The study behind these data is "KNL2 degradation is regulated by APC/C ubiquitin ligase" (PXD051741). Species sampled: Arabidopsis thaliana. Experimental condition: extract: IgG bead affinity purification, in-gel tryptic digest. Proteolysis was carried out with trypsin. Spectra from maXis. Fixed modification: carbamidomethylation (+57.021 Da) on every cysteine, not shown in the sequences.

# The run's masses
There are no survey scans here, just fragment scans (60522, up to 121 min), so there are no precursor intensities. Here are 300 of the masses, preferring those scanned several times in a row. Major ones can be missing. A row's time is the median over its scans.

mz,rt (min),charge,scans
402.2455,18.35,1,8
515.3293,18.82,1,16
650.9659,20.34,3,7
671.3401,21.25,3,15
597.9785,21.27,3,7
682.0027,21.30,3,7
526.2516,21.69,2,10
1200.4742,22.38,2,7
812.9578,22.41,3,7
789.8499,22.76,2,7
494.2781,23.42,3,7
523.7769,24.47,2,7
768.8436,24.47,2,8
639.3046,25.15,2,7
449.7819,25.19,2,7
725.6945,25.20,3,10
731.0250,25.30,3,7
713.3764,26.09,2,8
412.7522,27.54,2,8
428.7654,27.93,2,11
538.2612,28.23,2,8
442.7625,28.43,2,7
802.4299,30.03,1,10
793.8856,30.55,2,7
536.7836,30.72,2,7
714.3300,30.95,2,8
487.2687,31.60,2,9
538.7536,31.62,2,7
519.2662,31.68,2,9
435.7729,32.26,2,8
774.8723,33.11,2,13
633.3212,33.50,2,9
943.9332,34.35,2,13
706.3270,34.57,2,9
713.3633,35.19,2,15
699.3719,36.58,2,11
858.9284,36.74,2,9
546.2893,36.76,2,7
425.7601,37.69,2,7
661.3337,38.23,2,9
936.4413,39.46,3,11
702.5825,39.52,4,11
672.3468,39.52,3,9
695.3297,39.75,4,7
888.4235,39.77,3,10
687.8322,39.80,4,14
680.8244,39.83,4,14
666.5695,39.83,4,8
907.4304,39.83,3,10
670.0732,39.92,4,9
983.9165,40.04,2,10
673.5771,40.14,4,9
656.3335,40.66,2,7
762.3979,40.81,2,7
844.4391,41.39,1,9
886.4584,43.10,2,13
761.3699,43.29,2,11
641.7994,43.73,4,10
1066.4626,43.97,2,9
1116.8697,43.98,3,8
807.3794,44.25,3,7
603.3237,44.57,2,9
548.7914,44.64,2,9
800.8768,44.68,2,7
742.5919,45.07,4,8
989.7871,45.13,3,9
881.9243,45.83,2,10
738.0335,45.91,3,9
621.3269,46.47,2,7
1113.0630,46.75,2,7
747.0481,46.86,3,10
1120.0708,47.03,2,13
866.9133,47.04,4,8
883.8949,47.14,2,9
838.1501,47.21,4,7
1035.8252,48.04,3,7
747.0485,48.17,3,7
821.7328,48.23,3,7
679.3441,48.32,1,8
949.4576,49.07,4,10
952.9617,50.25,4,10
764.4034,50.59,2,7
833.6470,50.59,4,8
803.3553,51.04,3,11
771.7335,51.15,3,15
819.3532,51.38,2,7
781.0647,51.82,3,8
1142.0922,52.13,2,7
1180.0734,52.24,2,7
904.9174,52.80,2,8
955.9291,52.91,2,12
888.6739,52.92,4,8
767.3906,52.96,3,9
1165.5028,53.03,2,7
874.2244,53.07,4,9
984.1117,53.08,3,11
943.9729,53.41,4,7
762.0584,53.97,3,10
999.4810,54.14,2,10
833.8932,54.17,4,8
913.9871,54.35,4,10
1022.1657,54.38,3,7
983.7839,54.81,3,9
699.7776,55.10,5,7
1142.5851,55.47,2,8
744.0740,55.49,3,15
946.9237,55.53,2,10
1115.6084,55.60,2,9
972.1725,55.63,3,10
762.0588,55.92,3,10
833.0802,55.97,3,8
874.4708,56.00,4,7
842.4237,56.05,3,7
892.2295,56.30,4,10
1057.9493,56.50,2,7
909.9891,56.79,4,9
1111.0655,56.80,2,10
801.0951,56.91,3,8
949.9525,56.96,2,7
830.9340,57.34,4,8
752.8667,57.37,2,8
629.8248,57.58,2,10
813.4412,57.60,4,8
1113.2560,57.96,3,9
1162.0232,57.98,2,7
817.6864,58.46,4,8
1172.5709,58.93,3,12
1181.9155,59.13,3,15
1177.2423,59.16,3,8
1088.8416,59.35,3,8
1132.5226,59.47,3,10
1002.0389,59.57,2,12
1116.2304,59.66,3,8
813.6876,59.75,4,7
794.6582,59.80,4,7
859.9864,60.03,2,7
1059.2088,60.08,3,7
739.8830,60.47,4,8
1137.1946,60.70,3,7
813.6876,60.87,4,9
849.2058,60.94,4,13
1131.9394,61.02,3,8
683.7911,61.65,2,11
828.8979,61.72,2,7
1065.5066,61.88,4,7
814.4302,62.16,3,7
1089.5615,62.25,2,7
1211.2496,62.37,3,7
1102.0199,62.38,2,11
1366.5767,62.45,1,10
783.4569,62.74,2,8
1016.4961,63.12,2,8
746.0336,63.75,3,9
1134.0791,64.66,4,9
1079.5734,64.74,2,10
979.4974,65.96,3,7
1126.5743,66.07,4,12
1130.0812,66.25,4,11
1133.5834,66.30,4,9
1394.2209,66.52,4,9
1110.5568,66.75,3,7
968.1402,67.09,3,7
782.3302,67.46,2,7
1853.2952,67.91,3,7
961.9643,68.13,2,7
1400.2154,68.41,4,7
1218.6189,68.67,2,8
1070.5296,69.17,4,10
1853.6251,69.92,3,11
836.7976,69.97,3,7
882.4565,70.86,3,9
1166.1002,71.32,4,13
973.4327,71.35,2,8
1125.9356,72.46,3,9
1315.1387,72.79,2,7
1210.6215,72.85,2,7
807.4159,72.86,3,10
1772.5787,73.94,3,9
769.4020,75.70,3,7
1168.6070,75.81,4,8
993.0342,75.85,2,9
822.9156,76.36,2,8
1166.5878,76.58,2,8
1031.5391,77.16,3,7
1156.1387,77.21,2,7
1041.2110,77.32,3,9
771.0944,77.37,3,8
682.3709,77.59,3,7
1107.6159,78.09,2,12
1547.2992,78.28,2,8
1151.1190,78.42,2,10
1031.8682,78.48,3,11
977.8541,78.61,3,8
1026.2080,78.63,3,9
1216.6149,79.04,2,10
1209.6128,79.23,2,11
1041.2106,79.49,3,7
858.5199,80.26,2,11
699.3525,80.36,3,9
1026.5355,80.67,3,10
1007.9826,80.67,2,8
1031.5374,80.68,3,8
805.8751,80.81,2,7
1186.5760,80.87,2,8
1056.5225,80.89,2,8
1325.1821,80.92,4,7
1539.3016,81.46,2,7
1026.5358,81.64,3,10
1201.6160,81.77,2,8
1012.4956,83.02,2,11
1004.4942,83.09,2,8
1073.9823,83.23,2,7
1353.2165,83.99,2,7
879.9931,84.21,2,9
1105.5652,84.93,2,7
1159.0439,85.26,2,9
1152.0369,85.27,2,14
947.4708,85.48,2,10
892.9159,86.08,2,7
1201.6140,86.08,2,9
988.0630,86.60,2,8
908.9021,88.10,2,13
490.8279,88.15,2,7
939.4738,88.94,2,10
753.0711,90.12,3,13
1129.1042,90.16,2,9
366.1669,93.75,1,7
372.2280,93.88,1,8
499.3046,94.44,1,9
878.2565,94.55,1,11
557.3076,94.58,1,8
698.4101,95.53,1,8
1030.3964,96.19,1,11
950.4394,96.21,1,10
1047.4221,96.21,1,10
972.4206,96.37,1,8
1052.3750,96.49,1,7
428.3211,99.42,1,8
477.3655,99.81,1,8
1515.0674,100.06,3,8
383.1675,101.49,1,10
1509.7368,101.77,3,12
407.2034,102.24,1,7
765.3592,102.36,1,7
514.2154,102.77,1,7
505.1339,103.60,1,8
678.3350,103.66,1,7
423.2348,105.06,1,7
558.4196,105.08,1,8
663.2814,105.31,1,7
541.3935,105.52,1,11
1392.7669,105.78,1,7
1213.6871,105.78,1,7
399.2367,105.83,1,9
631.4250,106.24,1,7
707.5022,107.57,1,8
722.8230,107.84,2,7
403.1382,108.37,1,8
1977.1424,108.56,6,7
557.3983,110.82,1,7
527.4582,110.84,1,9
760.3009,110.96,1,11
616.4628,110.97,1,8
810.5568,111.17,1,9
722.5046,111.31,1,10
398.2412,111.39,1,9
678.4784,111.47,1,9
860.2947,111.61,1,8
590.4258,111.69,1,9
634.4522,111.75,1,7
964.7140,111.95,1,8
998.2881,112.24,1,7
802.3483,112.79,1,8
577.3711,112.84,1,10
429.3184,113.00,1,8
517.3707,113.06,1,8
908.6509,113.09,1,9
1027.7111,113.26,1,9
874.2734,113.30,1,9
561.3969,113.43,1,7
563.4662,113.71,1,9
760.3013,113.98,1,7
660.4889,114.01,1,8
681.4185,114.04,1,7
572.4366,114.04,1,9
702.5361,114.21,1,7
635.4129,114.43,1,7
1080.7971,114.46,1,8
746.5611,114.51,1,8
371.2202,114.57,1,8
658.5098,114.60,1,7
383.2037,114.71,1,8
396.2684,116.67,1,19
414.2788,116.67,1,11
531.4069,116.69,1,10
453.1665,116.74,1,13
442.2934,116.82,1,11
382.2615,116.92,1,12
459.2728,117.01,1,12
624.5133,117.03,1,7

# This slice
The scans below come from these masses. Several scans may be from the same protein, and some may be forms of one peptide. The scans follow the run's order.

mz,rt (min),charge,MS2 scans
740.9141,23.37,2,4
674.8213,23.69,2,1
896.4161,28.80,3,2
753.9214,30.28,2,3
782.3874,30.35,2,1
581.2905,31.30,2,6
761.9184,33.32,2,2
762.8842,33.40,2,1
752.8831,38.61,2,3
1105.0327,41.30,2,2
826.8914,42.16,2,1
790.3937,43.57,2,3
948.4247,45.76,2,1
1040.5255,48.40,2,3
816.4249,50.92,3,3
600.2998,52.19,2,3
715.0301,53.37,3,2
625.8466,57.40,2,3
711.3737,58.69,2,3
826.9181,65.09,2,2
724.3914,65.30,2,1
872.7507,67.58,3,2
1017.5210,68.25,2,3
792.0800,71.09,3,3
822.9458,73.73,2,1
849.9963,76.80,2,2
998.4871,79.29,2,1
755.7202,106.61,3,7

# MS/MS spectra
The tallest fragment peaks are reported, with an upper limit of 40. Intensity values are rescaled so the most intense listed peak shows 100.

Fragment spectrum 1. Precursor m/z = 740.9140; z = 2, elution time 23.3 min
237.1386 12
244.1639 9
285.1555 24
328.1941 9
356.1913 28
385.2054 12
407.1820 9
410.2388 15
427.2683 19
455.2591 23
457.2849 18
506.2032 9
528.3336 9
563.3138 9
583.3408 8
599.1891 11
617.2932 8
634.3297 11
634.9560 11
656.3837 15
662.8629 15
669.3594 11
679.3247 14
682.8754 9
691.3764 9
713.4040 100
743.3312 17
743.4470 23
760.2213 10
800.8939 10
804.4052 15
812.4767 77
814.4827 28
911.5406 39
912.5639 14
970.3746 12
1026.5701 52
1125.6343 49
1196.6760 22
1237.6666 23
Best hit: VGQAVDVVGQAGRPK
Certainty: 0.99
Could also be: -
Annotation: y2 at 244.1639, y4 at 457.2849, y5 at 528.3336, y6 at 656.3837, y7 at 713.4040, y8 at 812.4767, y9 at 911.5406, y10 at 1026.5701, y11 at 1125.6343, y11^2+ at 563.3138, y12 at 1196.6760, y13^2+ at 662.8629, y14^2+ at 691.3764, b3 at 285.1555, b4 at 356.1913, b5 at 455.2591, b7 at 669.3594, b13 at 1237.6666, y14-NH3^2+ at 682.8754, a5 at 427.2683, internal AVDV at 385.2054

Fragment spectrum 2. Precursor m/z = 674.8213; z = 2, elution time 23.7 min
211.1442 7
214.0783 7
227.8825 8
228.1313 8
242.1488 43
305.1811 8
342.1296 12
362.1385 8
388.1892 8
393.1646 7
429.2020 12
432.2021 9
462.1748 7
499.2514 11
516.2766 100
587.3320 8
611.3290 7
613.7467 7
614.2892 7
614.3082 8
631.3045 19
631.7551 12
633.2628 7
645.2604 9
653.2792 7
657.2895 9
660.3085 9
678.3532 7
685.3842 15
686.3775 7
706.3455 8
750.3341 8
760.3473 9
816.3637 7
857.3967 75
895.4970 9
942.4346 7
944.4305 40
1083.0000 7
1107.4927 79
Best hit: IQYSPEDPNSAK
Certainty: 0.99
Could also be: -
Annotation: y3 at 305.1811, y5 at 516.2766, y6 at 631.3045, y7 at 760.3473, y8 at 857.3967, y8^2+ at 429.2020, y9 at 944.4305, y10 at 1107.4927, b2 at 242.1488, y5-NH3 at 499.2514, b3-NH3 at 388.1892, internal PED at 342.1296

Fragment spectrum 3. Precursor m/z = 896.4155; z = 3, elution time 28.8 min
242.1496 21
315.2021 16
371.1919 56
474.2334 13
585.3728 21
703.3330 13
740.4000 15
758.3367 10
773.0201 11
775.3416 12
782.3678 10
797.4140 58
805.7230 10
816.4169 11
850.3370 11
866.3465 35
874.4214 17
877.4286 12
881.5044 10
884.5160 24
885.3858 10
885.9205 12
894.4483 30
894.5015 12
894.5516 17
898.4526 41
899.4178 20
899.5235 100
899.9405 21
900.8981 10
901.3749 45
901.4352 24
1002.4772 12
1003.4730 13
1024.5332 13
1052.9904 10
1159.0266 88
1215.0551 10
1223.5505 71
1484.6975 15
Best hit: IQEPDAQISSEN(+0.98)GNVASENTKPSDR
Certainty: 0.40
Could also be: IQEPDAQISSENGN(+0.98)VASENTKPSDR - 0.10; IQEPDAQISSENGNVASEN(+0.98)TKPSDR - 0.05
The peaks do not settle the modification site.
Annotation, assuming the first: y4 at 474.2334, y20^2+ at 1052.9904, y22^2+ at 1159.0266, y22^3+ at 773.0201, y23^2+ at 1223.5505, b2 at 242.1496, b3 at 371.1919, b7 at 782.3678

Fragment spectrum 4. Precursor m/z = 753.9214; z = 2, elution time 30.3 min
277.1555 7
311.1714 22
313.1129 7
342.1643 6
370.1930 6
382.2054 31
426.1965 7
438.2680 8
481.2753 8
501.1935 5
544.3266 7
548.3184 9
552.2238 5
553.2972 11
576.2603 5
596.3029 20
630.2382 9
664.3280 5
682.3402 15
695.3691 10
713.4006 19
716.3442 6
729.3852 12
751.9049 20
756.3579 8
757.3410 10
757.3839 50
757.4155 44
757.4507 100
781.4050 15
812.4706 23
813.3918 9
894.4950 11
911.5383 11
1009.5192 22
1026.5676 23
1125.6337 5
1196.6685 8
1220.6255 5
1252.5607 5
Best hit: (+26.02)-VGQAVDVVGQAGRPK
Certainty: 0.35
Could also be: -
Annotation: y7 at 713.4006, y8 at 812.4706, y9 at 911.5383, y10 at 1026.5676, y11 at 1125.6337, y12 at 1196.6685, b3 at 311.1714, b4 at 382.2054, b5 at 481.2753, b6 at 596.3029, b7 at 695.3691

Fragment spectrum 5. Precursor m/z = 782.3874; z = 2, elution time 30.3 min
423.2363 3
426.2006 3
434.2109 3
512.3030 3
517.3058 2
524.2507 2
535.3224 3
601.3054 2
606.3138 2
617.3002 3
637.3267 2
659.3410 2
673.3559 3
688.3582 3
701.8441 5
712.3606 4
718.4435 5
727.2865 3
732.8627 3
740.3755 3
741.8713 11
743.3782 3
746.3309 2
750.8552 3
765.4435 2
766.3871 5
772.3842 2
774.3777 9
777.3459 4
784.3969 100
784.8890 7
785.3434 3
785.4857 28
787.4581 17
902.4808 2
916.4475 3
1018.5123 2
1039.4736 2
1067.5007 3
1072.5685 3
Best hit: SQFEGLKDEVAQGR
Certainty: 0.90
Could also be: -
Annotation: y6 at 659.3410, y7 at 774.3777, y8 at 902.4808, y10 at 1072.5685, y11^2+ at 601.3054, b7-H2O at 772.3842

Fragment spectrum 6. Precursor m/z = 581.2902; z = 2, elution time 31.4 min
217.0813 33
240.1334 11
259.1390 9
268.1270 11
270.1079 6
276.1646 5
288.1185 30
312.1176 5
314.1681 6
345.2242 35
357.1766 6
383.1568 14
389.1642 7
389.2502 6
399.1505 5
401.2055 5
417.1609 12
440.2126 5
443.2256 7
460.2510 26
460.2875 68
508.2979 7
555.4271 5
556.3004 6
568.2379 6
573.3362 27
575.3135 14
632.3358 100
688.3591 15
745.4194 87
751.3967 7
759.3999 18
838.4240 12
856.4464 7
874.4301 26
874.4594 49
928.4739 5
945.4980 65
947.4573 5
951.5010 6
Best hit: SEAELGDALTR
Certainty: 0.99
Could also be: -
Annotation: y2 at 276.1646, y3 at 389.2502, y4 at 460.2875, y5 at 575.3135, y6 at 632.3358, y7 at 745.4194, y8 at 874.4594, y9 at 945.4980, b2 at 217.0813, b3 at 288.1185, b4 at 417.1609, y2-NH3 at 259.1390, y8-H2O at 856.4464, y9-NH3 at 928.4739, b3-H2O at 270.1079, b4-H2O at 399.1505, a4 at 389.1642, internal AEL at 314.1681, internal LGDA at 357.1766, internal DALT at 401.2055

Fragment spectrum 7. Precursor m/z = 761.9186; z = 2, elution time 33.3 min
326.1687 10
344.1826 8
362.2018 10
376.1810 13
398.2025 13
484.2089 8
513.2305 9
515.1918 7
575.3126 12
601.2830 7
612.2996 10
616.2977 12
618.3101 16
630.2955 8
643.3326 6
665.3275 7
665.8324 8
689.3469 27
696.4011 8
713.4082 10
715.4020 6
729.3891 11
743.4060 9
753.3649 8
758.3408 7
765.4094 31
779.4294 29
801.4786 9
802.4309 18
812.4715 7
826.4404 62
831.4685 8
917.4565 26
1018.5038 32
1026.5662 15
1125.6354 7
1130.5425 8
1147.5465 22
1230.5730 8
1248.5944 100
Best hit: (+42.01)-VGQAVDVVGQAGRPK
Certainty: 0.35
Could also be: -
Annotation: y7 at 713.4082, y8 at 812.4715, y10 at 1026.5662, y11 at 1125.6354, b4 at 398.2025, b6 at 612.2996

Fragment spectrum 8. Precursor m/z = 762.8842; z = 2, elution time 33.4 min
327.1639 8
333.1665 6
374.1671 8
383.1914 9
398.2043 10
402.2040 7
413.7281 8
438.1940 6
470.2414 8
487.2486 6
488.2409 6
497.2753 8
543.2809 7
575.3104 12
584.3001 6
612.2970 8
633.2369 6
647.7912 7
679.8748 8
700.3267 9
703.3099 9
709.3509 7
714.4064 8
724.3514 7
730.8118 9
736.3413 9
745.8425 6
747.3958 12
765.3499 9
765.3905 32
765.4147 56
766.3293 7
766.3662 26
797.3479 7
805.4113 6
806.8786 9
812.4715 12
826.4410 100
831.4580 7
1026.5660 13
Best hit: GATSGPLDPPAGEISR
Certainty: 0.60
Could also be: -
Annotation: y8 at 826.4410, y8^2+ at 413.7281, b5 at 374.1671, b7 at 584.3001, y4-NH3 at 487.2486, y5-H2O at 543.2809, internal GPLD at 383.1914

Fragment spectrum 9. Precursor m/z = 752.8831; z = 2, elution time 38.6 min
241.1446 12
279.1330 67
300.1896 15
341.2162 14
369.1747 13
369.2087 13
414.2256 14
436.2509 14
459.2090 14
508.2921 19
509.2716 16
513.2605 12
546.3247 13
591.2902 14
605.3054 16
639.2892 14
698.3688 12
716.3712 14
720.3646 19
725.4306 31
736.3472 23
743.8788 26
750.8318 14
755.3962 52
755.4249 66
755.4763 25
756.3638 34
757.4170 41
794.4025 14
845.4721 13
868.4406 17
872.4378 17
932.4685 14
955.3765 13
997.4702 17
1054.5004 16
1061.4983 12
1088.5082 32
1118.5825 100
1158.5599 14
Best hit: EEKPAEALEVFSR
Certainty: 0.90
Could also be: -
Annotation: y4 at 508.2921, y10 at 1118.5825, b8 at 868.4406, b9 at 997.4702, y8-H2O at 932.4685, b3-H2O at 369.1747, parent-H2O^2+ at 743.8788

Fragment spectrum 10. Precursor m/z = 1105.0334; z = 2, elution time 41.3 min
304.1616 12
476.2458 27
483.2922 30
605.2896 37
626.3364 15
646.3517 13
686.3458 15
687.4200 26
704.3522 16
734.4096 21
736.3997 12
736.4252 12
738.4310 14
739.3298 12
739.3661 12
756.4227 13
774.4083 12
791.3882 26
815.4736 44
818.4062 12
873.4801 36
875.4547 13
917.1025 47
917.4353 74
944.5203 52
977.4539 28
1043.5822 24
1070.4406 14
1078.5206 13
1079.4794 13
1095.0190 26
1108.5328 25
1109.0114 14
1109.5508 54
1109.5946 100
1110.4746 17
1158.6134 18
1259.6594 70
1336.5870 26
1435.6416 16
Best hit: ALVAQYQVEETGESVETAER
Certainty: 0.99
Could also be: -
Annotation: y2 at 304.1616, y4 at 476.2458, y5 at 605.2896, y6 at 704.3522, y7 at 791.3882, y9 at 977.4539, y12 at 1336.5870, y13 at 1435.6416, b5 at 483.2922, b6 at 646.3517, b7 at 774.4083, b8 at 873.4801, y6-H2O at 686.3458

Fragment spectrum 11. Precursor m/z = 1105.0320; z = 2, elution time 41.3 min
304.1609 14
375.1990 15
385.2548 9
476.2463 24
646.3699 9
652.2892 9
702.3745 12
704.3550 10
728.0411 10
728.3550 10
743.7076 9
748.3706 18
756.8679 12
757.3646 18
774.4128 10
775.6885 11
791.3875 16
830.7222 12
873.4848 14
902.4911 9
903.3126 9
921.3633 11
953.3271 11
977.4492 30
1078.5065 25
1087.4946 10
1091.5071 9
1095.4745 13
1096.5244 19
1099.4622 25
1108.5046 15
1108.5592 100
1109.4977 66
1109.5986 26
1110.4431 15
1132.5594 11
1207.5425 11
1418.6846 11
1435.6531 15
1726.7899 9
The same precursor as scan 10 and at about the same time. Shared peaks include scan 10's b7, b8, y2, y4, y6, y7, y9 and y13.
Best hit: ALVAQYQVEETGESVETAER
Certainty: 0.99
Could also be: -
Annotation: y2 at 304.1609, y3 at 375.1990, y4 at 476.2463, y6 at 704.3550, y7 at 791.3875, y9 at 977.4492, y10 at 1078.5065, y11 at 1207.5425, y13 at 1435.6531, y15 at 1726.7899, b7 at 774.4128, b8 at 873.4848, b13 at 1418.6846, parent-NH3^2+ at 1096.5244

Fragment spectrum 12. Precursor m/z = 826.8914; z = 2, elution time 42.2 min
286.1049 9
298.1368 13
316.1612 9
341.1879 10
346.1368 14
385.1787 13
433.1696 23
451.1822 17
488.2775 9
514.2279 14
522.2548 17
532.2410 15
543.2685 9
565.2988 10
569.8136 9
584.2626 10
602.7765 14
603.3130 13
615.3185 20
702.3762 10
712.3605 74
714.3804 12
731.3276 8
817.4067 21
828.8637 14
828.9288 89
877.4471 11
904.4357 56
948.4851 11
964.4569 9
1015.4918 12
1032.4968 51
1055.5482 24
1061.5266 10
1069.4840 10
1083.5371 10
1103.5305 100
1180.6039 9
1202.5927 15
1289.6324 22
Best hit: FSESVAQSDVDEALR
Certainty: 0.99
Could also be: -
Annotation: y4 at 488.2775, y5 at 603.3130, y6 at 702.3762, y7 at 817.4067, y8 at 904.4357, y9 at 1032.4968, y10 at 1103.5305, y11 at 1202.5927, y12 at 1289.6324, b4 at 451.1822, y10-H2O^2+ at 543.2685, b3-H2O at 346.1368, b4-H2O at 433.1696, b5-H2O at 532.2410, b7-H2O at 731.3276

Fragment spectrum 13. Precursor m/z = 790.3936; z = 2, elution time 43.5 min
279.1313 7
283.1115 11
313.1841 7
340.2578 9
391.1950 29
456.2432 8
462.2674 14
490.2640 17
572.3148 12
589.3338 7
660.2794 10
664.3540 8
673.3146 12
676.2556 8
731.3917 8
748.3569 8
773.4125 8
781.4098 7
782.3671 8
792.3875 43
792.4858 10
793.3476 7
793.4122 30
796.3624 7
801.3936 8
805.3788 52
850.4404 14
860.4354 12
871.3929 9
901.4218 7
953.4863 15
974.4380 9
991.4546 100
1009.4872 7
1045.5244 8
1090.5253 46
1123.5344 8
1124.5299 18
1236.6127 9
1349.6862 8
Best hit: YLNVVWGNETSAAR
Certainty: 0.90
Could also be: -
Annotation: y7 at 748.3569, y8 at 805.3788, y9 at 991.4546, y10 at 1090.5253, b3 at 391.1950, b4 at 490.2640, b5 at 589.3338, y9-NH3 at 974.4380, a4 at 462.2674, internal NVV at 313.1841

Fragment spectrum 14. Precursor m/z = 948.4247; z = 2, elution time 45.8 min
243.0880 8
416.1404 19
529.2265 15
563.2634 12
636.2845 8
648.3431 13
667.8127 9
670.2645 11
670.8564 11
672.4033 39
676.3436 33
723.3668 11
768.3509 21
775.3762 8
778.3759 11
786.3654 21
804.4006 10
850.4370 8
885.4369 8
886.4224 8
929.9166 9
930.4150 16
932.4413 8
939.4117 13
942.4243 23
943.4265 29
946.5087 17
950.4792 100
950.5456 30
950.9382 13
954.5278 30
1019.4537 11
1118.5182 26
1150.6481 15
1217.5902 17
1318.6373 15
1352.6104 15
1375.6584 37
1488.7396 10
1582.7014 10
Best hit: GQQETAEDQWVNEFSK
Certainty: 0.60
Could also be: -
Annotation: y6 at 723.3668, y11 at 1352.6104, y13 at 1582.7014, y11-H2O^2+ at 667.8127, parent-H2O^2+ at 939.4117

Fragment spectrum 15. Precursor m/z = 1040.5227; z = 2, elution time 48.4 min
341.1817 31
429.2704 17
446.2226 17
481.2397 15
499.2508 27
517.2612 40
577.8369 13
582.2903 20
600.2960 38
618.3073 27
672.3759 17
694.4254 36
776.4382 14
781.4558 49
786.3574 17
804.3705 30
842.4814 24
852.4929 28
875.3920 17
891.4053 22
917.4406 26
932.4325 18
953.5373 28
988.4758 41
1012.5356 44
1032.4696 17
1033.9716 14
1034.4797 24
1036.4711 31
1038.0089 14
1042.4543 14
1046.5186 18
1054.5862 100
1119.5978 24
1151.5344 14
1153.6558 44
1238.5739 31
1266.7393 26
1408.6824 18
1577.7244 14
Best hit: IGAIM(+15.99)GLGISYAGSQNDQIR
Certainty: 0.90
Could also be: -
Annotation: y8 at 917.4406, y9 at 988.4758, y10 at 1151.5344, y11 at 1238.5739, y13 at 1408.6824, b7 at 672.3759, b9 at 842.4814

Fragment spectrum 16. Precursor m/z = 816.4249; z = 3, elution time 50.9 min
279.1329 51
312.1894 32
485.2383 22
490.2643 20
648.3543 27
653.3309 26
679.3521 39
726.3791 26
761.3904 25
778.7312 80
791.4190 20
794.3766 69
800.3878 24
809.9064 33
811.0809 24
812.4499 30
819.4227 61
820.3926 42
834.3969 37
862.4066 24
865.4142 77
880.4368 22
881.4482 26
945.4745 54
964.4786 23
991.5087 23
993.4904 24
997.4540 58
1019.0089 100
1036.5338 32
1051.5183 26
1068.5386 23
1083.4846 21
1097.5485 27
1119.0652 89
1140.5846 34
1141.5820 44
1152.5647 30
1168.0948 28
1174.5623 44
Best hit: LPTVFQDRPQLTSVADNLNYR
Certainty: 0.99
Could also be: -
Annotation: y5 at 679.3521, y6 at 794.3766, y7 at 865.4142, y8 at 964.4786, y9 at 1051.5183, y10 at 1152.5647, y15^2+ at 881.4482, y16^2+ at 945.4745, y17^2+ at 1019.0089, y18^2+ at 1068.5386, y19^2+ at 1119.0652, y20^3+ at 778.7312, b3 at 312.1894, b11^2+ at 648.3543

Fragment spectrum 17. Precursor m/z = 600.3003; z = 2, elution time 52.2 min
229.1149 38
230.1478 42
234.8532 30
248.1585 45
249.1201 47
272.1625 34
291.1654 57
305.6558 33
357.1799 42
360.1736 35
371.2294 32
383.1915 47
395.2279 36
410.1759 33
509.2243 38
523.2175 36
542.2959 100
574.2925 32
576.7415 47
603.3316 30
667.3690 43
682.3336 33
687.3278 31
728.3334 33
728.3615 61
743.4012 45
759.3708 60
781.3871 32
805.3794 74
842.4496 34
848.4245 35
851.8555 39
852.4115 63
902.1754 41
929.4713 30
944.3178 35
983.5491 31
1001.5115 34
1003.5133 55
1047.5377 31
Best hit: AAESLADFFTK
Certainty: 0.90
Could also be: -
Annotation: y2 at 248.1585, y3 at 395.2279, y4 at 542.2959, y6 at 728.3615, b8 at 805.3794, y2-H2O at 230.1478

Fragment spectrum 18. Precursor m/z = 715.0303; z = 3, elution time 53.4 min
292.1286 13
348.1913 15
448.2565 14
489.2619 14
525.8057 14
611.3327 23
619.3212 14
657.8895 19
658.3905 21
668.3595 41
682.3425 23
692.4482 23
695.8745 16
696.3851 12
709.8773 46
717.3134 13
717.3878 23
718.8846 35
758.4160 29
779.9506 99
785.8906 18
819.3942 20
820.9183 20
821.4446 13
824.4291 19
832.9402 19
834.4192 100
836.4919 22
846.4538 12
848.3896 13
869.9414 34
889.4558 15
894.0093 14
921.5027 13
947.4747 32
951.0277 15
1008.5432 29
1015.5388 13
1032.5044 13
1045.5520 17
Best hit: YGAIAPPELADSLYHADIAR
Certainty: 0.90
Could also be: -
Annotation: y9 at 1045.5520, y14^2+ at 785.8906, y15^2+ at 834.4192, y16^2+ at 869.9414, b3 at 292.1286

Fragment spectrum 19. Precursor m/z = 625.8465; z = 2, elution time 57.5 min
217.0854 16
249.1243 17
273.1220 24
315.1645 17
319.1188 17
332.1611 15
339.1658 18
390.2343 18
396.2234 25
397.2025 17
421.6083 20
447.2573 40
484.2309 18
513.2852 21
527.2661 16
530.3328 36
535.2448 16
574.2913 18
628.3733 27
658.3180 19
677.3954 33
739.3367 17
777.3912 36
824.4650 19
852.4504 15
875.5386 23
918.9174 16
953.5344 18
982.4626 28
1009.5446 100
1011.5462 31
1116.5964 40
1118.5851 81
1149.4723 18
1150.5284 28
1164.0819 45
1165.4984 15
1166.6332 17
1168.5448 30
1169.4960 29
Best hit: LQGGAFFEILR
Certainty: 0.90
Could also be: -
Annotation: y4 at 530.3328, y5 at 677.3954, y6 at 824.4650, y9 at 1009.5446, b6 at 574.2913, b4-NH3 at 339.1658

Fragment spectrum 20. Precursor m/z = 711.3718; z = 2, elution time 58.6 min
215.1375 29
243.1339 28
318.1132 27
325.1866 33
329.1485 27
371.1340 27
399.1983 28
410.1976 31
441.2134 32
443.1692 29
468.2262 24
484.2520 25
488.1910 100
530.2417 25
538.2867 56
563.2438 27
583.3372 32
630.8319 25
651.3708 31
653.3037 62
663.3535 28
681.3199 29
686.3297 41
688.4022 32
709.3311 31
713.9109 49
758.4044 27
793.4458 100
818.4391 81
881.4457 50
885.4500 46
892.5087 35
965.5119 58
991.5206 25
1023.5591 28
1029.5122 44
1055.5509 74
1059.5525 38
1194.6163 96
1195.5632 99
Best hit: NLGNMVAALDLYK
Certainty: 0.99
Could also be: -
Annotation: y4 at 538.2867, y5 at 651.3708, y7 at 793.4458, y8 at 892.5087, y9 at 1023.5591, y11 at 1194.6163, b4 at 399.1983, b5 at 530.2417

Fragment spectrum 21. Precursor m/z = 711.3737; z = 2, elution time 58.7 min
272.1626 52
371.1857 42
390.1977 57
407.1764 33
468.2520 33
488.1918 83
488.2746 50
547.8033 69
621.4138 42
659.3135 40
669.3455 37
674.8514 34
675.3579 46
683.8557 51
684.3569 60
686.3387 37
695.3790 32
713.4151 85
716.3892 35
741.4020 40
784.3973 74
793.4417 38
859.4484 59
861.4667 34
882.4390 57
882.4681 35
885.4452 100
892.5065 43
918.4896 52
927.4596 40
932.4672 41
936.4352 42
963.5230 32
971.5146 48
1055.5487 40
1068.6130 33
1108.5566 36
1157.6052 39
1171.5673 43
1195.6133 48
Best hit: NLGNMVAALDLYK
Certainty: 0.60
Could also be: -
Annotation: y7 at 793.4417, y8 at 892.5065

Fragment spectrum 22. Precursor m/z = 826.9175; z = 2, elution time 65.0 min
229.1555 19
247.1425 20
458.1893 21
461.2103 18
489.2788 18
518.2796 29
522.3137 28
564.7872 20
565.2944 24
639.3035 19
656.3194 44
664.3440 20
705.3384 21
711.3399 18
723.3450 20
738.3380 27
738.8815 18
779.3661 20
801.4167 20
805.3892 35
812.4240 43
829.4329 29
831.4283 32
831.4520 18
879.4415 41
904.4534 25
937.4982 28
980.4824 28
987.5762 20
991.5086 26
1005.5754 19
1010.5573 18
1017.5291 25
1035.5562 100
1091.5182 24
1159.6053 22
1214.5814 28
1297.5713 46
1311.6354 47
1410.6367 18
Best hit: LDIPAYGALIDGFCK
Certainty: 0.65
Could also be: LDLPAYGALIDGFCK - 0.25
The sequence fits with Ile and with Leu.
Annotation, assuming the first: y9 at 980.4824, y11 at 1214.5814, y12 at 1311.6354, y12^2+ at 656.3194, b8 at 801.4167

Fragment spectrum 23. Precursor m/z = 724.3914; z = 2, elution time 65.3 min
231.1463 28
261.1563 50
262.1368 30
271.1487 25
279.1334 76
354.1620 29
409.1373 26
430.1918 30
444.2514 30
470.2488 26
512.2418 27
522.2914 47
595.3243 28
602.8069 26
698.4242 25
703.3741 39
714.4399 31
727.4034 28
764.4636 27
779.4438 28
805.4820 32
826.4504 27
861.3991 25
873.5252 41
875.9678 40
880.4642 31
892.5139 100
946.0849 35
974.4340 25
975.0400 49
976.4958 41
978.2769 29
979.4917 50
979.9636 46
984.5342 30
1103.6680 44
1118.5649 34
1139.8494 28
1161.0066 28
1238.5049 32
Best hit: NNDLVSALVLFDK
Certainty: 0.90
Could also be: -
Annotation: y2 at 262.1368, y4 at 522.2914, y7 at 805.4820, y8 at 892.5139

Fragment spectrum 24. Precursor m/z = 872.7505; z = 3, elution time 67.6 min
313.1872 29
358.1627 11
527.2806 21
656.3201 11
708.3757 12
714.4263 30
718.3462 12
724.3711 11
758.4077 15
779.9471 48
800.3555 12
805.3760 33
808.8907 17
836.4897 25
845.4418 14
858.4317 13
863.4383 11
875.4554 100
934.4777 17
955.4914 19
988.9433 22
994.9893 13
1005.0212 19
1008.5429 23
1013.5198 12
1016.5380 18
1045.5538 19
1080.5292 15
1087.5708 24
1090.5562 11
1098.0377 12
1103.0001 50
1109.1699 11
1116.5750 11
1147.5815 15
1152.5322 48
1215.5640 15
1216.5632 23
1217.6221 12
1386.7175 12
Best hit: AIQVDLDDLFNYKDESEEFLGR
Certainty: 0.60
Could also be: -
Annotation: y16^2+ at 988.9433, y18^2+ at 1103.0001, y19^2+ at 1152.5322, y20^2+ at 1216.5632, b3 at 313.1872, b5 at 527.2806

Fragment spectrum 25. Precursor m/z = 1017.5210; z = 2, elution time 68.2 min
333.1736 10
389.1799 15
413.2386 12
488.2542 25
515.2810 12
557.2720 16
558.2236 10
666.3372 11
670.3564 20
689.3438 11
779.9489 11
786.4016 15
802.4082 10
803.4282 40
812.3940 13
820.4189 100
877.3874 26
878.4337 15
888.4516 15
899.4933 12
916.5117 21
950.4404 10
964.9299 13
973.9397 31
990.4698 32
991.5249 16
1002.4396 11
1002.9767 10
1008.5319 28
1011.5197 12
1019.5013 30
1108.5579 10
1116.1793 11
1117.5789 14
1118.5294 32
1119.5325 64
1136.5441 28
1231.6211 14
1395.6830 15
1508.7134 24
Best hit: ALEVLNYLGALDDDGNLTK
Certainty: 0.90
Could also be: -
Annotation: y8 at 877.3874, y9 at 990.4698, y11 at 1118.5294, y12 at 1231.6211, y14 at 1508.7134, b4 at 413.2386, b7 at 803.4282, b8 at 916.5117, y5-NH3 at 515.2810, b7-NH3 at 786.4016, b8-NH3 at 899.4933

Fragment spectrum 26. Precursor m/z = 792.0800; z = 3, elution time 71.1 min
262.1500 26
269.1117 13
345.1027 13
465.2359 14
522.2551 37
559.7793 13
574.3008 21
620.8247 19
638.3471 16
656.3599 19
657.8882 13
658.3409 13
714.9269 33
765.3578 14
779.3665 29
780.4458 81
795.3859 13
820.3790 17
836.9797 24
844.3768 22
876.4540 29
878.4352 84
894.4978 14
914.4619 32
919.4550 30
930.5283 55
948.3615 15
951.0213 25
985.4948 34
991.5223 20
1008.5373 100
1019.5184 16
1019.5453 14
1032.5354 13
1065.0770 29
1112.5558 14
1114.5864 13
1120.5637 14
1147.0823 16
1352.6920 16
Best hit: VNLHDLVVEELQASEYLQFK
Certainty: 0.60
Could also be: -
Annotation: y7 at 914.4619, y8 at 985.4948, b9 at 1019.5453, b19^2+ at 1114.5864, b18-NH3^2+ at 1032.5354

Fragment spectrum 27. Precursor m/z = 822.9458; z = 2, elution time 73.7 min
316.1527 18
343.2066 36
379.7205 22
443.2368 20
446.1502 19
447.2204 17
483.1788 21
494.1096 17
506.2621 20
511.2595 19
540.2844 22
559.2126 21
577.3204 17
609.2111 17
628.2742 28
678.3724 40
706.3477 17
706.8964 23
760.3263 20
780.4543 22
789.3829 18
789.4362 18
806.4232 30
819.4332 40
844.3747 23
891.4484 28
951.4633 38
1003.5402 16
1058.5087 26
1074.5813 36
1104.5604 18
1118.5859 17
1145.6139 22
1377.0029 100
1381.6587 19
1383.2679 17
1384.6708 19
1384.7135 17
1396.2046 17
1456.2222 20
Best hit: GLLSEAALALEAEVMK
Certainty: 0.90
Could also be: -
Annotation: y4 at 506.2621, y6 at 706.3477, y7 at 819.4332, y9 at 1003.5402, y10 at 1074.5813, y11 at 1145.6139
Apparently also in the isolation window: IDGSGQMAITVDVEVASDTPHPAR/3 at m/z 822.73, with y3 at 343.2066, y5 at 577.3204, b8 at 760.3263, y9 at 951.4633

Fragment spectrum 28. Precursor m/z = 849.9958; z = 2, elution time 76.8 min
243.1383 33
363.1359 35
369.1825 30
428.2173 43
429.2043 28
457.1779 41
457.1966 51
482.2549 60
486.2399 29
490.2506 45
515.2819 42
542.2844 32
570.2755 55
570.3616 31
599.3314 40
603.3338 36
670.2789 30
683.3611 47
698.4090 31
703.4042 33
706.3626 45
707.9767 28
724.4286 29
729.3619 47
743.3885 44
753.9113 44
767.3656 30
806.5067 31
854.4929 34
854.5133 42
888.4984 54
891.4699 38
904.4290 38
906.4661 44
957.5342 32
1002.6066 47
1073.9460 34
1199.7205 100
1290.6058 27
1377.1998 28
Best hit: AIDTVVVLSVVLDEVK
Certainty: 0.90
Could also be: -
Annotation: y4 at 490.2506, y5 at 603.3338, y8 at 888.4984, y11 at 1199.7205, b6 at 599.3314, b7 at 698.4090, b5-H2O at 482.2549

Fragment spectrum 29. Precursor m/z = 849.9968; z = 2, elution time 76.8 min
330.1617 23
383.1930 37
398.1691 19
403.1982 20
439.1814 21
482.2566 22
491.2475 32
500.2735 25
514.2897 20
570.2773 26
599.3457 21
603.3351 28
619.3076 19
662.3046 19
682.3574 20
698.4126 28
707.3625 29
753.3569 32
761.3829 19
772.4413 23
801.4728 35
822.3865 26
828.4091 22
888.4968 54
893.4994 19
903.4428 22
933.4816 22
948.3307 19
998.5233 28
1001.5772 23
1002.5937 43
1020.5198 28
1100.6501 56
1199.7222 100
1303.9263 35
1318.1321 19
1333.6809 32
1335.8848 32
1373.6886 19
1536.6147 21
The same precursor as scan 28 and at about the same time. Recurring here: scan 28's b6, b7, y5, y8 and y11.
Best hit: AIDTVVVLSVVLDEVK
Certainty: 0.90
Could also be: -
Annotation: y5 at 603.3351, y7 at 801.4728, y8 at 888.4968, y9 at 1001.5772, y10 at 1100.6501, y11 at 1199.7222, b5 at 500.2735, b6 at 599.3457, b7 at 698.4126, b4-H2O at 383.1930, b5-H2O at 482.2566

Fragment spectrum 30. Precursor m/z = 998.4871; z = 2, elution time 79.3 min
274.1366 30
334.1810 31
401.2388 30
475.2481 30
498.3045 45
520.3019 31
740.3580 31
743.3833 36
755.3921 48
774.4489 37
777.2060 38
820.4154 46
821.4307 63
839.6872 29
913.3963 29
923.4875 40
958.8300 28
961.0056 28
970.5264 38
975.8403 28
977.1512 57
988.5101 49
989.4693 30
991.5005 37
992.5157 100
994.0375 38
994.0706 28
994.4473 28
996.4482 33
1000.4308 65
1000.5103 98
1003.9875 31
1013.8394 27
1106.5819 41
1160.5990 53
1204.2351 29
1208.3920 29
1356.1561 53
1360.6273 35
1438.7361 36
Best hit: no peptide assigned

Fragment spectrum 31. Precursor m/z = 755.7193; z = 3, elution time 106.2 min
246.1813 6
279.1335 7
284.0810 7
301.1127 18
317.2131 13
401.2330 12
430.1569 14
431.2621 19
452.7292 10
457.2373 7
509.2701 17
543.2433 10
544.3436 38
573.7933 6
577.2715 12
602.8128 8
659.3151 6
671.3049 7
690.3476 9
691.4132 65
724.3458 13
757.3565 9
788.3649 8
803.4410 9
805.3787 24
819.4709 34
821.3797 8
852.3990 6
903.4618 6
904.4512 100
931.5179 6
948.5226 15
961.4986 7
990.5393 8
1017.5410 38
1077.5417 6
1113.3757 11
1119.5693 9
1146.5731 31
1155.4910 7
Best hit: unidentified

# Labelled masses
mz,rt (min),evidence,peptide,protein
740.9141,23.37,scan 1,VGQAVDVVGQAGRPK,RPN1A (or a close relative)
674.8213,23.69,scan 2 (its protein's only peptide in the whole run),IQYSPEDPNSAK,IQD29 (rests on one peptide)
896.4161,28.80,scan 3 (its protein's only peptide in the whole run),IQEPDAQISSEN(+0.98)GNVASENTKPSDR (only a guess),"IQD29, if the peptide is right (rests on one peptide)"
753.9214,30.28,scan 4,(+26.02)-VGQAVDVVGQAGRPK (only a guess),"RPN1A (or a close relative), if the peptide is right"
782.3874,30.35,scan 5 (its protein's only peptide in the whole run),SQFEGLKDEVAQGR,GRIP (rests on one peptide)
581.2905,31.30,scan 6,SEAELGDALTR,RPN1A
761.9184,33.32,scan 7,(+42.01)-VGQAVDVVGQAGRPK (only a guess),"RPN1A (or a close relative), if the peptide is right"
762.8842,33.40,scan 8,GATSGPLDPPAGEISR (uncertain),"PLL1, if the peptide is right"
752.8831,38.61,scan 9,EEKPAEALEVFSR,a variant or close relative of At3g54980
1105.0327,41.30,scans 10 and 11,ALVAQYQVEETGESVETAER,PLL1
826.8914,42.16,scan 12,FSESVAQSDVDEALR,MCM7
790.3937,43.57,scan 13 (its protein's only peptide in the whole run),YLNVVWGNETSAAR,VIP5 (rests on one peptide)
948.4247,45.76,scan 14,GQQETAEDQWVNEFSK (uncertain),"PEX5, if the peptide is right"
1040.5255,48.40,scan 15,IGAIM(+15.99)GLGISYAGSQNDQIR,RPN1A
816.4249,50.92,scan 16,LPTVFQDRPQLTSVADNLNYR,RRP44A
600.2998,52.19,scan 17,AAESLADFFTK,SUS4
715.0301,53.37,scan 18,YGAIAPPELADSLYHADIAR,PEX5
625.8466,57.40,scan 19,LQGGAFFEILR,a variant or close relative of SUS4
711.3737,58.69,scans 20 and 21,NLGNMVAALDLYK,At3g54980
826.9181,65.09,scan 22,LDIPAYGALIDGFCK (I or L uncertain),At3g54980 (or a close relative)
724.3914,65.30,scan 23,NNDLVSALVLFDK,At3g54980
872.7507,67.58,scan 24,AIQVDLDDLFNYKDESEEFLGR (uncertain),"MCM7, if the peptide is right"
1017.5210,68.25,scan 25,ALEVLNYLGALDDDGNLTK,At3g62310
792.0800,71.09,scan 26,VNLHDLVVEELQASEYLQFK (uncertain),"SUS4, if the peptide is right"
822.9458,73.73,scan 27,GLLSEAALALEAEVMK,PEX5
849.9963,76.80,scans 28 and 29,AIDTVVVLSVVLDEVK,RRP44A
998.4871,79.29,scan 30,unassigned,-
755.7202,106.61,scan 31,unassigned,-

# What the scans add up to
- Scans 1, 6 and 15: 3 peptides of 26S proteasome non-ATPase regulatory subunit 2 homolog A (RPN1A, Q9SIV2). These scans cover residues 484-503, 551-561 and 828-842 of its 891 residues. 1 of the peptides could also come from a close relative. Scans 4 and 7 may belong here too.
- Scans 9, 20, 22 and 23: 4 peptides of Pentatricopeptide repeat-containing protein At3g54980, mitochondrial (At3g54980, Q9SV46) or of its close relatives. Scan 21 may belong here too.
- Scans 16, 28 and 29: 2 peptides of Exosome complex exonuclease RRP44 homolog A (RRP44A, Q9SHL7). These scans cover residues 70-85 and 803-823 of its 933 residues.
- Scans 17 and 19: 2 peptides of Sucrose synthase 4 (SUS4, Q9LXL5) or of its close relatives. Scan 26 may belong here too.
- Scans 18 and 27: 2 peptides of Peroxisome biogenesis protein 5 (PEX5, Q9FMA3). These scans cover residues 471-486 and 558-577 of its 728 residues. Scan 14 may belong here too.